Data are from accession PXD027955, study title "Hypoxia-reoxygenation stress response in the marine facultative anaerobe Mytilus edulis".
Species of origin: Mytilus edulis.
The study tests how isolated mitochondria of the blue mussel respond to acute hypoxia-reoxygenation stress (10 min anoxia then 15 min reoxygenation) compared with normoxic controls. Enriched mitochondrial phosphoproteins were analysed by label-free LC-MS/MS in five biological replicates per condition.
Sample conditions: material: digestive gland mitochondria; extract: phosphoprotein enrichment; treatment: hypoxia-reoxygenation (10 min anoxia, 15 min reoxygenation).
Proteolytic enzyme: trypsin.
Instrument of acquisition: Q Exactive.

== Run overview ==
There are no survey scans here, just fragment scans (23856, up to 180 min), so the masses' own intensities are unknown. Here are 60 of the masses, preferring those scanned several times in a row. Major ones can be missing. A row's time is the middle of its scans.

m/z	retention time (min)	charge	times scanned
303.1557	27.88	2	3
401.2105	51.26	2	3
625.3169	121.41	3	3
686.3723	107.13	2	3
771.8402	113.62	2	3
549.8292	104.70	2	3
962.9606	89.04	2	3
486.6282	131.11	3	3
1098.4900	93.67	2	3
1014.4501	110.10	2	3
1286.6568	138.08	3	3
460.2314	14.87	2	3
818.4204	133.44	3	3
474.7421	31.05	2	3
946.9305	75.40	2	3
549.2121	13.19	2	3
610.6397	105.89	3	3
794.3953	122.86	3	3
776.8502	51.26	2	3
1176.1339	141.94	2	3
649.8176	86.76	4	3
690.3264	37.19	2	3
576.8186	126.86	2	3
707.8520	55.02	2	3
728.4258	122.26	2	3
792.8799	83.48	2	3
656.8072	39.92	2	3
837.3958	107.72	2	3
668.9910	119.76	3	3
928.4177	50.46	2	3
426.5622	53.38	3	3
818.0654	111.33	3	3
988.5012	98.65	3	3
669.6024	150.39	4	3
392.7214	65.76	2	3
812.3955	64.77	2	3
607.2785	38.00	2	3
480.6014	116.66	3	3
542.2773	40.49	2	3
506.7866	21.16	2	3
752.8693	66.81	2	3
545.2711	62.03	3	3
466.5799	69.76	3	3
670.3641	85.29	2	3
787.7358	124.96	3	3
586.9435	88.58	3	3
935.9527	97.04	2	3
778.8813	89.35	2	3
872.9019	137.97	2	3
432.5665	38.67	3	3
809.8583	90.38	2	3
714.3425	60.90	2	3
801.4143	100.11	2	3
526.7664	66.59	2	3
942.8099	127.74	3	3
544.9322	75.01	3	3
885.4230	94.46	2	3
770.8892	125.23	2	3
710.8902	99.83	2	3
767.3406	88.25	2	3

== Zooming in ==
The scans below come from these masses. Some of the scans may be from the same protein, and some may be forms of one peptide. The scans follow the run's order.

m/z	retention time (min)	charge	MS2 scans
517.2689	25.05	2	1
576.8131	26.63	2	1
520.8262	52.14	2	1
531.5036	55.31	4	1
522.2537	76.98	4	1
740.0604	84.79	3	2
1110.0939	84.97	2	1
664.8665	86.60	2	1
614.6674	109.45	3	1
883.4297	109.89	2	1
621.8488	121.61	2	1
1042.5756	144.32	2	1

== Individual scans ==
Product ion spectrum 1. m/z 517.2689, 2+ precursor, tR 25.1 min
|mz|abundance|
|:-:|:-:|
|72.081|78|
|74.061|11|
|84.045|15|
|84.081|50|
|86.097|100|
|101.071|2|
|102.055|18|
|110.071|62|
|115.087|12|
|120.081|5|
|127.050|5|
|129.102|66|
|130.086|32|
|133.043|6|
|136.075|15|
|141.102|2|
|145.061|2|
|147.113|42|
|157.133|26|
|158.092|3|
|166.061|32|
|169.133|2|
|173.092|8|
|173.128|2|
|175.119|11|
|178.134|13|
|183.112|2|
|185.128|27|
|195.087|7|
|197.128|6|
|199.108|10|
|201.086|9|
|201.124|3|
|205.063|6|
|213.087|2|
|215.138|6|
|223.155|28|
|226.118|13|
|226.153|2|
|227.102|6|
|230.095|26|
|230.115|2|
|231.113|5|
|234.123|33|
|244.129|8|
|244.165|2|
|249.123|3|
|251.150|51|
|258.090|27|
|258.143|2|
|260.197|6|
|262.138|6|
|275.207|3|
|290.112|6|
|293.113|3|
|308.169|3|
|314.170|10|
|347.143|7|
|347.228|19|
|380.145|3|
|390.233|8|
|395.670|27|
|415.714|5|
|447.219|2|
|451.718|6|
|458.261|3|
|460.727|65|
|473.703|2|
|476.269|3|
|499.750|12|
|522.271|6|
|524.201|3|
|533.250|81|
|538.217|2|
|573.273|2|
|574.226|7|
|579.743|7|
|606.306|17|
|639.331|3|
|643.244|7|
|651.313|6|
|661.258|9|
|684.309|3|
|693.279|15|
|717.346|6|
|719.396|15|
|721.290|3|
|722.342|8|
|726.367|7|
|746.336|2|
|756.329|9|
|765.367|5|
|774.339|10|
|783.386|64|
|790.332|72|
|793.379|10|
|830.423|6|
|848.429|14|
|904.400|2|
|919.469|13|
Interpretation: LHGSYESLK
Confidence in the match: 0.99
Protein: CAPNN (MEDL_14116, A0A8S3QR75)
Ion assignments: imm. E-H2O = 84.045 | imm. K-NH3 = 84.081 | imm. L/I = 86.097 | imm. E = 102.055 | imm. H = 110.071 | y1-H2O+ = 129.102 | y1-NH3+ = 130.086 | imm. Y = 136.075 | y1+ = 147.113 | a2+ = 223.155 | b2+ = 251.150 | y2+ = 260.197 | b3+ = 308.169 | y3+ = 347.228 | int SYE = 380.145 | y8-H2O++ = 451.718 | y4-H2O+ = 458.261 | y8++ = 460.727 | y4+ = 476.269 | y5+ = 639.331 | y6+ = 726.367 | b7-H2O+ = 756.329 | b7+ = 774.339 | y7+ = 783.386

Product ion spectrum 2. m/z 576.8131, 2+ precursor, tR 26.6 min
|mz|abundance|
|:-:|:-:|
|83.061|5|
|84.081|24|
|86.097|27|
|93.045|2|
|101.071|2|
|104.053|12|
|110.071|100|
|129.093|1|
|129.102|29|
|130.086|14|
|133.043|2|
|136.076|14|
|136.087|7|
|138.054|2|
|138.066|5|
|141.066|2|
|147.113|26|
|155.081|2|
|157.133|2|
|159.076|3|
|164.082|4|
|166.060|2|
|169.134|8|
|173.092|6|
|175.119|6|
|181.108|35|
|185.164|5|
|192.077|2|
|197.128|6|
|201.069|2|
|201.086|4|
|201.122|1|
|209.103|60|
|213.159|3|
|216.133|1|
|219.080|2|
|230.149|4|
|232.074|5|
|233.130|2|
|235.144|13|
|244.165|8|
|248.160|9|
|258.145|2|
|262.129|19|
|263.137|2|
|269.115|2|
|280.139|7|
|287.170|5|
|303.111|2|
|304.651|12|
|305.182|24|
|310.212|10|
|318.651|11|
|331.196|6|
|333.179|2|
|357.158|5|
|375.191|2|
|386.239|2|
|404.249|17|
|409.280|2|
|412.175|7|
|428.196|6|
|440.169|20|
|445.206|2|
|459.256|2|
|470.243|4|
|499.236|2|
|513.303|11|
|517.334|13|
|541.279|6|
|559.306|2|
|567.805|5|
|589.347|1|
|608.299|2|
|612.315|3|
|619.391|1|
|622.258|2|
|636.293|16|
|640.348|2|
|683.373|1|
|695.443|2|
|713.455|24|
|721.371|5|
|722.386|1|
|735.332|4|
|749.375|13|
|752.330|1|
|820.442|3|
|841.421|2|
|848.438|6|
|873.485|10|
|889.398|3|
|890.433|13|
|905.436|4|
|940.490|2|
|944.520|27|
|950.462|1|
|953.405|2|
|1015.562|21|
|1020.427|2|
Interpretation: HAAC[Carbamidomethyl]PVLVGTK
Confidence in the match: 0.99
Protein: procollagen-proline 4-dioxygenase (MEDL_30226, A0A8S3S615)
Ion assignments: imm. K-NH3 = 84.081 | imm. L/I = 86.097 | imm. H = 110.071 | y1-H2O+ = 129.102 | y1-NH3+ = 130.086 | imm. C(cam) = 133.043 | int GT-H2O = 141.066 | y1+ = 147.113 | int GT = 159.076 | int PV-CO = 169.134 | a2+ = 181.108 | int VL-CO = 185.164 | int PV = 197.128 | b2+ = 209.103 | int VL = 213.159 | y2-H2O+ = 230.149 | int AC[Carbamidomethyl] = 232.074 | y2+ = 248.160 | int VGT = 258.145 | b3-H2O+ = 262.129 | b5++ = 269.115 | b3+ = 280.139 | y3-H2O+ = 287.170 | int AAC[Carbamidomethyl] = 303.111 | y3+ = 305.182 | int PVL = 310.212 | b6++ = 318.651 | int C[Carbamidomethyl]PV = 357.158 | b7++ = 375.191 | y4-H2O+ = 386.239 | y4+ = 404.249 | int PVLV = 409.280 | a4+ = 412.175 | int AC[Carbamidomethyl]PV = 428.196 | b4+ = 440.169 | int C[Carbamidomethyl]PVL = 470.243 | y5+ = 517.334 | precursor-H2O++ = 567.805 | a6+ = 608.299 | b6+ = 636.293 | y7-H2O+ = 695.443 | y7+ = 713.455 | b7+ = 749.375 | b8+ = 848.438 | y8+ = 873.485 | y9+ = 944.520 | y10+ = 1015.562

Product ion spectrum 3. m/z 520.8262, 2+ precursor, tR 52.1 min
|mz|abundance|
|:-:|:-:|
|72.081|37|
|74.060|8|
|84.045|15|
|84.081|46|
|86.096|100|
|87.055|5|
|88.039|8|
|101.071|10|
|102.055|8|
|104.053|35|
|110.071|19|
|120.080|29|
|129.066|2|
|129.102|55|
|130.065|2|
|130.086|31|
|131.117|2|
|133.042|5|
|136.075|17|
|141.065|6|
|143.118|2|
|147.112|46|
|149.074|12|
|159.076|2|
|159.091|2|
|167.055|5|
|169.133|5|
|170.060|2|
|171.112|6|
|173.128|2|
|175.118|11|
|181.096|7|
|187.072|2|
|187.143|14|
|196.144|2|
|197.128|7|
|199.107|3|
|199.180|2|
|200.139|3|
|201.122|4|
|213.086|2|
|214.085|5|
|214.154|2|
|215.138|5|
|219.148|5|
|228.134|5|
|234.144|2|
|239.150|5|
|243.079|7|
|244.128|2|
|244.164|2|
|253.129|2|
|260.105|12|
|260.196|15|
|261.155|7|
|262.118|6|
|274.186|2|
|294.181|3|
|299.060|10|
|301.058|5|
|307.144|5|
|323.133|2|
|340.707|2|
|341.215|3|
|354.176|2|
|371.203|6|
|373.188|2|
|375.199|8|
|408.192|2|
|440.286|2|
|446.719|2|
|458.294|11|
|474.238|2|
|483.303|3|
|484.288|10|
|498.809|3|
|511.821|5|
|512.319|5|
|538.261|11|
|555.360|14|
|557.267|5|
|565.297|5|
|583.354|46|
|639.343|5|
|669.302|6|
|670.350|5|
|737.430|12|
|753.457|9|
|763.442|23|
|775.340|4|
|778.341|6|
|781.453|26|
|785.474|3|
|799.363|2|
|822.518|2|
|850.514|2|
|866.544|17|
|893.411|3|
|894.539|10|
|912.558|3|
Interpretation: VRDIVPTLK
Confidence in the match: 0.99
Protein: 2-hydroxyacyl-CoA lyase 2 (MEDL_56214, A0A8S3UCU0)
Ion assignments: imm. V = 72.081 | imm. T = 74.060 | imm. K-NH3 = 84.081 | imm. L/I = 86.096 | imm. D = 88.039 | y1-H2O+ = 129.102 | y1-NH3+ = 130.086 | y1+ = 147.112 | b2-NH3+ = 239.150 | y2+ = 260.196 | b6++ = 340.707 | b3-NH3+ = 354.176 | b3+ = 371.203 | y4-H2O+ = 440.286 | y4+ = 458.294 | b4+ = 484.288 | precursor-H2O++ = 511.821 | precursor-H2O++ M+1 = 512.319 | a5+ = 555.360 | b5+ = 583.354 | a7+ = 753.457 | b7-H2O+ = 763.442 | b7+ = 781.453 | y7+ = 785.474 | a8+ = 866.544 | b8+ = 894.539
Likely also present: MQLMYNNK, charge 2, m/z 521.25; its peaks: b2+ = 260.105 | y2+ = 261.155 | b3+ = 373.188 | y3+ = 375.199 | y4+ = 538.261 | y5+ = 669.302

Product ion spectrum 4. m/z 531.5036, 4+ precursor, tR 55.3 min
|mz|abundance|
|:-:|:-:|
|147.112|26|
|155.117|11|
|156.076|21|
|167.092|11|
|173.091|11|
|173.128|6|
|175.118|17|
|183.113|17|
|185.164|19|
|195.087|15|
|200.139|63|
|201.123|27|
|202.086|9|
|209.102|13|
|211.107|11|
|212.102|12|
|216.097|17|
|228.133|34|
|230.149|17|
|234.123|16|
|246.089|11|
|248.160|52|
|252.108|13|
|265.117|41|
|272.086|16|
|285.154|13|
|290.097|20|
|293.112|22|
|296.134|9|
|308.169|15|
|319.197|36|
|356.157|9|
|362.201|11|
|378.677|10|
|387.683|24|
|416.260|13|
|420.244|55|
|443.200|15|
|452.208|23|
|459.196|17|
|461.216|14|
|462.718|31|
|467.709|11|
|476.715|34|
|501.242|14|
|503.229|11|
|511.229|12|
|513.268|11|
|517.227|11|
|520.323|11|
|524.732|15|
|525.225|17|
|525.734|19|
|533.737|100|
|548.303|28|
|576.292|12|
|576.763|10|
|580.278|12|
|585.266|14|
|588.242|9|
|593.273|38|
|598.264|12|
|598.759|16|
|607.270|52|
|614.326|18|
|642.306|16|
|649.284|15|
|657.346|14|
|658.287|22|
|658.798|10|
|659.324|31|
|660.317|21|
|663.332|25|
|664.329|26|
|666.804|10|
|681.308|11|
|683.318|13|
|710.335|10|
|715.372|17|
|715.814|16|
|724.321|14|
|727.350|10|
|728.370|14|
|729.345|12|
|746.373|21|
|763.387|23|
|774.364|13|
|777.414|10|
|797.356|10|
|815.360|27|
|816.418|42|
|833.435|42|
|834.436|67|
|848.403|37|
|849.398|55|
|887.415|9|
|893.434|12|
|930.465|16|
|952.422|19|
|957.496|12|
Interpretation: YEGHTLNHNFFSQQTATK
Confidence in the match: 0.99
Protein: Small ribosomal subunit protein uS5m (MEDL_46201, A0A8S3TQ55)
Ion assignments: y1+ = 147.112 | y2-H2O+ = 230.149 | y2+ = 248.160 | a2+ = 265.117 | b2+ = 293.112 | int GHT = 296.134 | y3+ = 319.197 | b9+++ = 356.157 | y4+ = 420.244 | b8-H2O++ = 467.709 | b8++ = 476.715 | b9-H2O++ = 524.732 | b9-NH3++ = 525.225 | b9++ = 533.737 | y5+ = 548.303 | b5+ = 588.242 | b10-H2O++ = 598.264 | b10-NH3++ = 598.759 | b10++ = 607.270 | b6-H2O+ = 683.318 | b12-NH3++ = 715.814 | b12++ = 724.321 | y7+ = 763.387 | b7-H2O+ = 797.356 | b7+ = 815.360 | y8-NH3+ = 893.434 | b8+ = 952.422
Likely also present: NLGLSVDNTK, charge 2, m/z 530.78; its peaks: b2+ = 228.133 | b3+ = 285.154 | y3+ = 362.201 | y6+ = 663.332 | y8+ = 833.435

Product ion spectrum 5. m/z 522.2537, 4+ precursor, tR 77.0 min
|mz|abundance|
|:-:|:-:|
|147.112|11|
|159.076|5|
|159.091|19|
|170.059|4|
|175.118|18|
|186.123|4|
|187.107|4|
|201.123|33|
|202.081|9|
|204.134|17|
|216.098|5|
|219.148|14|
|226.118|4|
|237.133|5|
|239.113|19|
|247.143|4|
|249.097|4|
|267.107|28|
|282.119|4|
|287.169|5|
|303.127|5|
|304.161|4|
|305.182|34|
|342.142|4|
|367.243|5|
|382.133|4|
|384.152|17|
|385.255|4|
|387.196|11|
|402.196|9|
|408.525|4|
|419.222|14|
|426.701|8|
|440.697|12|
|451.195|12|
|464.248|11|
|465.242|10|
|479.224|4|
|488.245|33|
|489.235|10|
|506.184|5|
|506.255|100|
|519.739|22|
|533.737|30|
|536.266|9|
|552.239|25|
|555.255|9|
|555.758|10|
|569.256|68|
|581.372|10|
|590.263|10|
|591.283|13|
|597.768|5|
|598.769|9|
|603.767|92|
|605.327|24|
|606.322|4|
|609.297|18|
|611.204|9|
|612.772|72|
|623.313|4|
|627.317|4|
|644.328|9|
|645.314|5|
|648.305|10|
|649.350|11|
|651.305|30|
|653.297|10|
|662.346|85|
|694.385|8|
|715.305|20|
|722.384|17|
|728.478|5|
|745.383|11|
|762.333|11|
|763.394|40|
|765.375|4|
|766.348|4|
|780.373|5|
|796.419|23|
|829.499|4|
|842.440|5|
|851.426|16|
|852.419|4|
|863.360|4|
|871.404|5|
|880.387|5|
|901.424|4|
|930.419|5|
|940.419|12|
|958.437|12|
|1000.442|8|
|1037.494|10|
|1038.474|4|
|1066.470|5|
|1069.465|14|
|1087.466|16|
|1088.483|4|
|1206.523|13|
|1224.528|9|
Interpretation: HEDNDRLWASVTGVSNTGK
Confidence in the match: 0.99
Protein: Small ribosomal subunit protein uS5m (MEDL_46201, A0A8S3TQ55)
Ion assignments: y1+ = 147.112 | int AS = 159.076 | imm. W = 159.091 | y2-H2O+ = 186.123 | y2-NH3+ = 187.107 | int VT = 201.123 | int SN = 202.081 | y2+ = 204.134 | int NT = 216.098 | a2+ = 239.113 | b2-H2O+ = 249.097 | b2+ = 267.107 | y3-H2O+ = 287.169 | int SNT = 303.127 | y3+ = 305.182 | b3+ = 382.133 | b6++ = 384.152 | y4-NH3+ = 402.196 | y4+ = 419.222 | b7++ = 440.697 | y5-H2O+ = 488.245 | y5-NH3+ = 489.235 | y5+ = 506.255 | b8++ = 533.737 | b9++ = 569.256 | b10-H2O++ = 603.767 | y6+ = 605.327 | b5+ = 611.204 | b10++ = 612.772 | y7-H2O+ = 644.328 | y7-NH3+ = 645.314 | b11-H2O++ = 653.297 | y7+ = 662.346 | y8-H2O+ = 745.383 | y8+ = 763.394 | b7-NH3+ = 863.360 | b7+ = 880.387 | a8+ = 1038.474 | b8+ = 1066.470 | b10-H2O+ = 1206.523 | b10+ = 1224.528

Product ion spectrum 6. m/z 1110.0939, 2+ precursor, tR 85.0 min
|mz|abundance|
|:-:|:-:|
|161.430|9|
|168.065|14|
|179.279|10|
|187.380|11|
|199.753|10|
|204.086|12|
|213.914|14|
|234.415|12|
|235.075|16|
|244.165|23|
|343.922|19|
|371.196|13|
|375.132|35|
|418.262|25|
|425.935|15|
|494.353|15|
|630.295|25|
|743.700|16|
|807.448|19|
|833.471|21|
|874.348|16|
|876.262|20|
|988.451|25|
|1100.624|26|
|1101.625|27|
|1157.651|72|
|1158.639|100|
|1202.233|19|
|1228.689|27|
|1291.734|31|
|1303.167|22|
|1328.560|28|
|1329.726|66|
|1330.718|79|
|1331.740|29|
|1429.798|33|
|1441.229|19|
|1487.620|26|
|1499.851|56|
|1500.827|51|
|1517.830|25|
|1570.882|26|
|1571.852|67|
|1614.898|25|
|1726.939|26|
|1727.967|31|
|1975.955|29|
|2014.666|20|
Interpretation: M[Oxidation]SGTVGVAAVTAGPGLTNTVTAVK selected as M+1
Confidence in the match: 0.90
Protein: 2-hydroxyacyl-CoA lyase 2 (MEDL_56214, A0A8S3UCU0)
Ion assignments: b2+ = 235.075 | b4-H2O+ = 375.132 | y4+ = 418.262 | b7-H2O+ = 630.295 | y8+ = 833.471 | y11+ = 1100.624 | y11+ M+1 = 1101.625 | y12+ = 1157.651 | y13+ = 1228.689 | y14+ = 1329.726 | y14+ M+1 = 1330.718 | y16+ = 1499.851 | y17+ = 1570.882 | y19+ = 1726.939

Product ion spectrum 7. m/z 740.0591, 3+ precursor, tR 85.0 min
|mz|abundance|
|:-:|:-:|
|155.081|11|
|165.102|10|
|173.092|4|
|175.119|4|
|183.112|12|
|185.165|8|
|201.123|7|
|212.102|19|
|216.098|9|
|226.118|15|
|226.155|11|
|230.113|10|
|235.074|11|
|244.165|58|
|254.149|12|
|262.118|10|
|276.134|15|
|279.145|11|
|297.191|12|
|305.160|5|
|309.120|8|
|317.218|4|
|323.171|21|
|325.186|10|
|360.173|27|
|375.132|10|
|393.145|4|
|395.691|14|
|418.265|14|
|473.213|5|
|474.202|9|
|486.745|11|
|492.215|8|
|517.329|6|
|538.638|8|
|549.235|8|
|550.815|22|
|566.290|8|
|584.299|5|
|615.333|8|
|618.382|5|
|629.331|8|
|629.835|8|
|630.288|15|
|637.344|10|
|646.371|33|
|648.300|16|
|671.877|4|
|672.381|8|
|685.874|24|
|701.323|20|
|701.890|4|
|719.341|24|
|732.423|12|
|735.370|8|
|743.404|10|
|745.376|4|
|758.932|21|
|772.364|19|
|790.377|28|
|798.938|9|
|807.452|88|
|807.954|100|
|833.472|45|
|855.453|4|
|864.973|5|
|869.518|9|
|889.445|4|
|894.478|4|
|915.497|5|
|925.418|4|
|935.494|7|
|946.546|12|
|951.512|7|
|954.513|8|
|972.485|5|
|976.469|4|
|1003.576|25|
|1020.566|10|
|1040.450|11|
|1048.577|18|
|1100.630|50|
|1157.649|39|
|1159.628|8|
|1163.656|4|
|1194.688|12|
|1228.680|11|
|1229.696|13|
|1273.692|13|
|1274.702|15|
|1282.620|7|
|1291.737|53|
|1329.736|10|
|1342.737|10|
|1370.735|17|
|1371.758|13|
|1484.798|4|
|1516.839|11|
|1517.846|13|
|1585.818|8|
Interpretation: M[Oxidation]SGTVGVAAVTAGPGLTNTVTAVK
Confidence in the match: 0.90
Protein: 2-hydroxyacyl-CoA lyase 2 (MEDL_56214, A0A8S3UCU0)
Ion assignments: y4-NH3++ = 201.123 | int GPG = 212.102 | int AGP = 226.118 | int TAG = 230.113 | b2+ = 235.074 | y3+ = 317.218 | int GPGL = 325.186 | b4-H2O+ = 375.132 | b4+ = 393.145 | y4+ = 418.265 | b5-H2O+ = 474.202 | b5+ = 492.215 | y5+ = 517.329 | b6+ = 549.235 | y11++ = 550.815 | b7-CH4SO+ = 584.299 | y6+ = 618.382 | b7-H2O+ = 630.288 | b7+ = 648.300 | b8-H2O+ = 701.323 | b8+ = 719.341 | y7+ = 732.423 | b9-H2O+ = 772.364 | b9+ = 790.377 | y8+ = 833.472 | b10+ = 889.445 | y9+ = 946.546 | b11-H2O+ = 972.485 | y10+ = 1003.576 | y11+ = 1100.630 | y12+ = 1157.649 | y13+ = 1228.680 | y14+ = 1329.736
Likely also present: GGFQTNPPQPPLDRDQLLPK, charge 3, m/z 740.06; its peaks: y2+ = 244.165 | b3+ = 262.118 | y7+ = 869.518 | y10+ = 1194.688 | y11+ = 1291.737 | y13+ = 1516.839

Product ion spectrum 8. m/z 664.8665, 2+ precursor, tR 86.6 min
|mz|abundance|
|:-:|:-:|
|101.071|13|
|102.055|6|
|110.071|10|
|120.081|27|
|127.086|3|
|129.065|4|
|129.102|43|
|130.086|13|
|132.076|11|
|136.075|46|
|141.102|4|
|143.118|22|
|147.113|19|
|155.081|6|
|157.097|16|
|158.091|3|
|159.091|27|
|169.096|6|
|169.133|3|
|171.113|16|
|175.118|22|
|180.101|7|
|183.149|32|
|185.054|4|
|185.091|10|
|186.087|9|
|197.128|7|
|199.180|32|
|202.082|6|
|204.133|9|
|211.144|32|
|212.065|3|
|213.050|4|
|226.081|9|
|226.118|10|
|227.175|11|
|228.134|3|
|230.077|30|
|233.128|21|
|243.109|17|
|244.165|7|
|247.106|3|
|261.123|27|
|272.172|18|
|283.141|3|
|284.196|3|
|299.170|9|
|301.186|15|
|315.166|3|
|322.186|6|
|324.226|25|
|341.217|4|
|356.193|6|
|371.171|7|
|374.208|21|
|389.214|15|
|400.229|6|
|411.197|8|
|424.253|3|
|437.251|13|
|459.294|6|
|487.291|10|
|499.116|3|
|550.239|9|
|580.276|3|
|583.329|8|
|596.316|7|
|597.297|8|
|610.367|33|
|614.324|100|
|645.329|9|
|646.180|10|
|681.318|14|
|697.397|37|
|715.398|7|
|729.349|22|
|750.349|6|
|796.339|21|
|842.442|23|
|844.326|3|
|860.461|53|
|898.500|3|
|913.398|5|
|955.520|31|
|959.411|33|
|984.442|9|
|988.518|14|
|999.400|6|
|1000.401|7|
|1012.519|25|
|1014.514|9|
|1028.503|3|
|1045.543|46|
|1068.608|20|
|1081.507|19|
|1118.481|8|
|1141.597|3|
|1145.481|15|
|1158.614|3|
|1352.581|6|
Interpretation: GLLGQYSPIQPR
Confidence in the match: 0.99
Protein: 2-hydroxyacyl-CoA lyase 2 (MEDL_56214, A0A8S3UCU0)
Ion assignments: imm. Q = 101.071 | imm. Y = 136.075 | a2+ = 143.118 | y1-NH3+ = 158.091 | b2+ = 171.113 | y1+ = 175.118 | y2+ = 272.172 | b3+ = 284.196 | int LGQ = 299.170 | b4+ = 341.217 | y3+ = 400.229 | y5+ = 610.367 | b6-H2O+ = 614.324 | y6+ = 697.397 | y7-H2O+ = 842.442 | y7+ = 860.461 | y8+ = 988.518 | y9+ = 1045.543 | y10-NH3+ = 1141.597 | y10+ = 1158.614

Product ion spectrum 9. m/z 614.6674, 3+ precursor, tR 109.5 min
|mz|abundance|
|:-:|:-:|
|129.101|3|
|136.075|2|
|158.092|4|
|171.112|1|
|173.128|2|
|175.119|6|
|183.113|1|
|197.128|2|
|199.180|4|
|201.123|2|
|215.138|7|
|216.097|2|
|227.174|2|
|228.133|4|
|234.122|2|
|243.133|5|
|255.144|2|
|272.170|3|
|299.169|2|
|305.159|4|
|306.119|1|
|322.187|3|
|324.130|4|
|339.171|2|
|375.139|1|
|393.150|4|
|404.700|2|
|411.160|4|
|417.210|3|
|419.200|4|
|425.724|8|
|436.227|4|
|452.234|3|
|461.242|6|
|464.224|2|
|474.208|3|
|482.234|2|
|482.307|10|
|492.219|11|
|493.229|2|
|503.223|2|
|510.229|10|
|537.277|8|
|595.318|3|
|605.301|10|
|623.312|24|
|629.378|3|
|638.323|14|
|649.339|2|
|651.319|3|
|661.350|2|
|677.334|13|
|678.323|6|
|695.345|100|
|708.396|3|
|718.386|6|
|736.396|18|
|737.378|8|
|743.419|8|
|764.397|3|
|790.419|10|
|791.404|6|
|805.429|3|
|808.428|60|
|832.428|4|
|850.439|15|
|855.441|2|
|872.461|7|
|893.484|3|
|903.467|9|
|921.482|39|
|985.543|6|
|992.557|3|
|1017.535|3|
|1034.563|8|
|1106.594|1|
Interpretation: EGHSVLINALIGTTNFR
Confidence in the match: 0.99
Protein: 2-hydroxyacyl-CoA lyase 2 (MEDL_56214, A0A8S3UCU0)
Ion assignments: y1-NH3+ = 158.092 | int IG = 171.112 | y1+ = 175.119 | int LI-CO = 199.180 | int TN = 216.097 | int LI = 227.174 | int IN = 228.133 | int INA = 299.169 | y2-NH3+ = 305.159 | b3-H2O+ = 306.119 | y2+ = 322.187 | b3+ = 324.130 | y6-H2O++ = 339.171 | b4-H2O+ = 393.150 | b4+ = 411.160 | b8-NH3++ = 417.210 | y3-NH3+ = 419.200 | b8++ = 425.724 | y3+ = 436.227 | b9-H2O++ = 452.234 | b9++ = 461.242 | a5+ = 482.234 | b5-H2O+ = 492.219 | b5+ = 510.229 | y4+ = 537.277 | a6+ = 595.318 | b6-H2O+ = 605.301 | b6+ = 623.312 | y5+ = 638.323 | y6-H2O+ = 677.334 | y6-NH3+ = 678.323 | y6+ = 695.345 | b7-H2O+ = 718.386 | b7+ = 736.396 | y7-H2O+ = 790.419 | y7-NH3+ = 791.404 | y7+ = 808.428 | b8-H2O+ = 832.428 | b8+ = 850.439 | a9+ = 893.484 | b9-H2O+ = 903.467 | b9+ = 921.482 | y9+ = 992.557 | b10-NH3+ = 1017.535 | b10+ = 1034.563 | y10+ = 1106.594

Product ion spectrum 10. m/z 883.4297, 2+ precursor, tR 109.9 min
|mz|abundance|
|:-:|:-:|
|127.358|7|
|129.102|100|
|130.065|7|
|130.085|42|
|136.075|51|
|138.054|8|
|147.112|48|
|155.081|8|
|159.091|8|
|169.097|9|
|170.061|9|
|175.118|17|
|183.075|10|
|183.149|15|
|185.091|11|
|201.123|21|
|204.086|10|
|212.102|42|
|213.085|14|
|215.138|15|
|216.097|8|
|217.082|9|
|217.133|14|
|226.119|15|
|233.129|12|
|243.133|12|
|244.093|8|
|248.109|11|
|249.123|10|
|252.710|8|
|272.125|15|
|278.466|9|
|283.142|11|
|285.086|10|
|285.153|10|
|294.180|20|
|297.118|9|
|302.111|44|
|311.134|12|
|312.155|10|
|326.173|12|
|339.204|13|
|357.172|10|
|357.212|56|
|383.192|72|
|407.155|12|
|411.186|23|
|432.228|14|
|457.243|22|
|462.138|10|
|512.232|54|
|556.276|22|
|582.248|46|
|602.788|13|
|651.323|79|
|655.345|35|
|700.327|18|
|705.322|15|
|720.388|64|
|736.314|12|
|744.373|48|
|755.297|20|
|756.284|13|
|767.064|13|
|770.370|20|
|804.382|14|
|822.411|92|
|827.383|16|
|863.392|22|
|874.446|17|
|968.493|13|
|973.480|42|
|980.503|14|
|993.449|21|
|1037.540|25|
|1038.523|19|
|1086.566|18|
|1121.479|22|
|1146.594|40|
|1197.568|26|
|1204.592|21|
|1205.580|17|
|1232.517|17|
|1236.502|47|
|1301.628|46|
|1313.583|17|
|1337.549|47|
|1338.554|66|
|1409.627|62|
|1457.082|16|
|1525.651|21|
Interpretation: LKDPDC[Carbamidomethyl]GPLDVDFFK
Confidence in the match: 0.99
Protein: CAPNN (MEDL_14116, A0A8S3QR75)
Ion assignments: y1-H2O+ = 129.102 | y1-NH3+ = 130.085 | y1+ = 147.112 | y2+ = 294.180 | b3-H2O+ = 339.204 | b3+ = 357.212 | y4+ = 556.276 | y5+ = 655.345 | y12++ = 705.322 | y6+ = 770.370 | y8+ = 980.503 | y9+ = 1037.540 | y10+ = 1197.568 | y12+ = 1409.627
Likely also present: QADITDEEYNEFYK, charge 2, m/z 882.88; its peaks: y3+ = 457.243 | y5+ = 700.327 | y6+ = 863.392 | y8+ = 1121.479 | y9+ = 1236.502 | y10+ = 1337.549

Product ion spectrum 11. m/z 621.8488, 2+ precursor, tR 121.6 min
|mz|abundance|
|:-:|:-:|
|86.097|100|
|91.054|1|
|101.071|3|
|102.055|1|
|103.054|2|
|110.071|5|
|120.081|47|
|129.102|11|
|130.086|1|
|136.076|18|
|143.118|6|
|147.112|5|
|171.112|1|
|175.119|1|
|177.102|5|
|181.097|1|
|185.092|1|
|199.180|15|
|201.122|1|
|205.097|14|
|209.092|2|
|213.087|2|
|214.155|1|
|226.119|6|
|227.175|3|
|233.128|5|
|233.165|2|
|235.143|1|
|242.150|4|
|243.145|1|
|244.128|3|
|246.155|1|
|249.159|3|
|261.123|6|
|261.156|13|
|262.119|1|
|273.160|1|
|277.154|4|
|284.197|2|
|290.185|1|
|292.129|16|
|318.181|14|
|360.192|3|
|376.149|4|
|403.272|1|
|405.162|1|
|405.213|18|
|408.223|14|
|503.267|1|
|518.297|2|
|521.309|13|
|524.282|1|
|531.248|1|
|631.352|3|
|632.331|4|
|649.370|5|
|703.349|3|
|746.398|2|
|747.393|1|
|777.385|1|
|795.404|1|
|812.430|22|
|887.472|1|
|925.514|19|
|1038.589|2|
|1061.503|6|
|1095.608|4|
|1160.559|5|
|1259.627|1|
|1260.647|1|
Interpretation: FGIIYQLFNK
Confidence in the match: 0.99
Protein: 2-hydroxyacyl-CoA lyase 2 (MEDL_56214, A0A8S3UCU0)
Ion assignments: imm. L/I = 86.097 | imm. Q = 101.071 | imm. F = 120.081 | y1-H2O+ = 129.102 | y1-NH3+ = 130.086 | imm. Y = 136.076 | int GI-CO = 143.118 | y1+ = 147.112 | int GI = 171.112 | a2+ = 177.102 | int II-CO = 199.180 | b2+ = 205.097 | int QL-CO = 214.155 | int II = 227.175 | int QL = 242.150 | y2-H2O+ = 243.145 | y2-NH3+ = 244.128 | int IY-CO = 249.159 | y2+ = 261.156 | int FN = 262.119 | int IY = 277.154 | int GII = 284.197 | a3+ = 290.185 | int YQ = 292.129 | b3+ = 318.181 | int IYQ = 405.213 | y3+ = 408.223 | int IIYQ = 518.297 | y4+ = 521.309 | y5-NH3+ = 632.331 | y5+ = 649.370 | y6-NH3+ = 795.404 | y6+ = 812.430 | y7+ = 925.514 | y8+ = 1038.589 | y9+ = 1095.608

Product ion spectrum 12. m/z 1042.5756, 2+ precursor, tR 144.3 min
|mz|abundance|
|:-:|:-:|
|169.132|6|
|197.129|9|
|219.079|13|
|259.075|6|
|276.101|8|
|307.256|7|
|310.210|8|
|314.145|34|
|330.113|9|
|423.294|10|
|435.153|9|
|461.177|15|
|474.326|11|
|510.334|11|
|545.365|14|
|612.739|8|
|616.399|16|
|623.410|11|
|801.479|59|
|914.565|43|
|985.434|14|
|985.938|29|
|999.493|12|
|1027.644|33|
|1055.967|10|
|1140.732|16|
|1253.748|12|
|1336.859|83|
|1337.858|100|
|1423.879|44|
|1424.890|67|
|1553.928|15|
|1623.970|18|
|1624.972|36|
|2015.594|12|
Interpretation: NAQM[Oxidation]AESPVLLIGGAAATLLK
Confidence in the match: 0.99
Protein: 2-hydroxyacyl-CoA lyase 2 (MEDL_56214, A0A8S3UCU0)
Ion assignments: int PV-CO = 169.132 | int PV = 197.129 | int M[Oxidation]A = 219.079 | int QM[Oxidation] = 276.101 | int PVL = 310.210 | b3+ = 314.145 | int PVLL = 423.294 | int M[Oxidation]AES = 435.153 | b4+ = 461.177 | y4+ = 474.326 | y5+ = 545.365 | y6+ = 616.399 | y9+ = 801.479 | y10+ = 914.565 | y11+ = 1027.644 | y12+ = 1140.732 | y14+ = 1336.859 | y14+ M+1 = 1337.858 | y15+ = 1423.879 | y15+ M+1 = 1424.890 | y17+ = 1623.970

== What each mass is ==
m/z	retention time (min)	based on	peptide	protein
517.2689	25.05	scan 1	LHGSYESLK	CAPNN (A0A8S3QR75)
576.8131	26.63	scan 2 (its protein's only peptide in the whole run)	HAAC[Carbamidomethyl]PVLVGTK	procollagen-proline 4-dioxygenase (A0A8S3S615) (rests on one peptide)
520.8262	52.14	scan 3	VRDIVPTLK	2-hydroxyacyl-CoA lyase 2 (A0A8S3UCU0)
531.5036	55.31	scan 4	YEGHTLNHNFFSQQTATK	Small ribosomal subunit protein uS5m (A0A8S3TQ55)
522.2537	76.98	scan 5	HEDNDRLWASVTGVSNTGK	Small ribosomal subunit protein uS5m (A0A8S3TQ55)
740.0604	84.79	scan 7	M[Oxidation]SGTVGVAAVTAGPGLTNTVTAVK	2-hydroxyacyl-CoA lyase 2 (A0A8S3UCU0)
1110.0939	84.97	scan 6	M[Oxidation]SGTVGVAAVTAGPGLTNTVTAVK selected as M+1	2-hydroxyacyl-CoA lyase 2 (A0A8S3UCU0)
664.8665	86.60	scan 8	GLLGQYSPIQPR	2-hydroxyacyl-CoA lyase 2 (A0A8S3UCU0)
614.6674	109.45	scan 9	EGHSVLINALIGTTNFR	2-hydroxyacyl-CoA lyase 2 (A0A8S3UCU0)
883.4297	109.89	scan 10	LKDPDC[Carbamidomethyl]GPLDVDFFK	CAPNN (A0A8S3QR75)
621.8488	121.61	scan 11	FGIIYQLFNK	2-hydroxyacyl-CoA lyase 2 (A0A8S3UCU0)
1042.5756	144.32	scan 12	NAQM[Oxidation]AESPVLLIGGAAATLLK	2-hydroxyacyl-CoA lyase 2 (A0A8S3UCU0)

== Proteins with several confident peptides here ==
- Scans 1 and 10: 2 peptides of CAPNN (MEDL_14116, A0A8S3QR75). These scans cover residues 103-111 and 358-372 of its 653 residues.
- Scans 3, 6, 7, 8, 9, 11 and 12: 6 peptides of 2-hydroxyacyl-CoA lyase 2 (MEDL_56214, A0A8S3UCU0). These scans cover residues 36-45, 128-172, 199-207, 341-352 and 628-644 of its 650 residues.
- Scans 4 and 5: 2 peptides of Small ribosomal subunit protein uS5m (MEDL_46201, A0A8S3TQ55). These scans cover residues 48-66 and 237-254 of its 420 residues.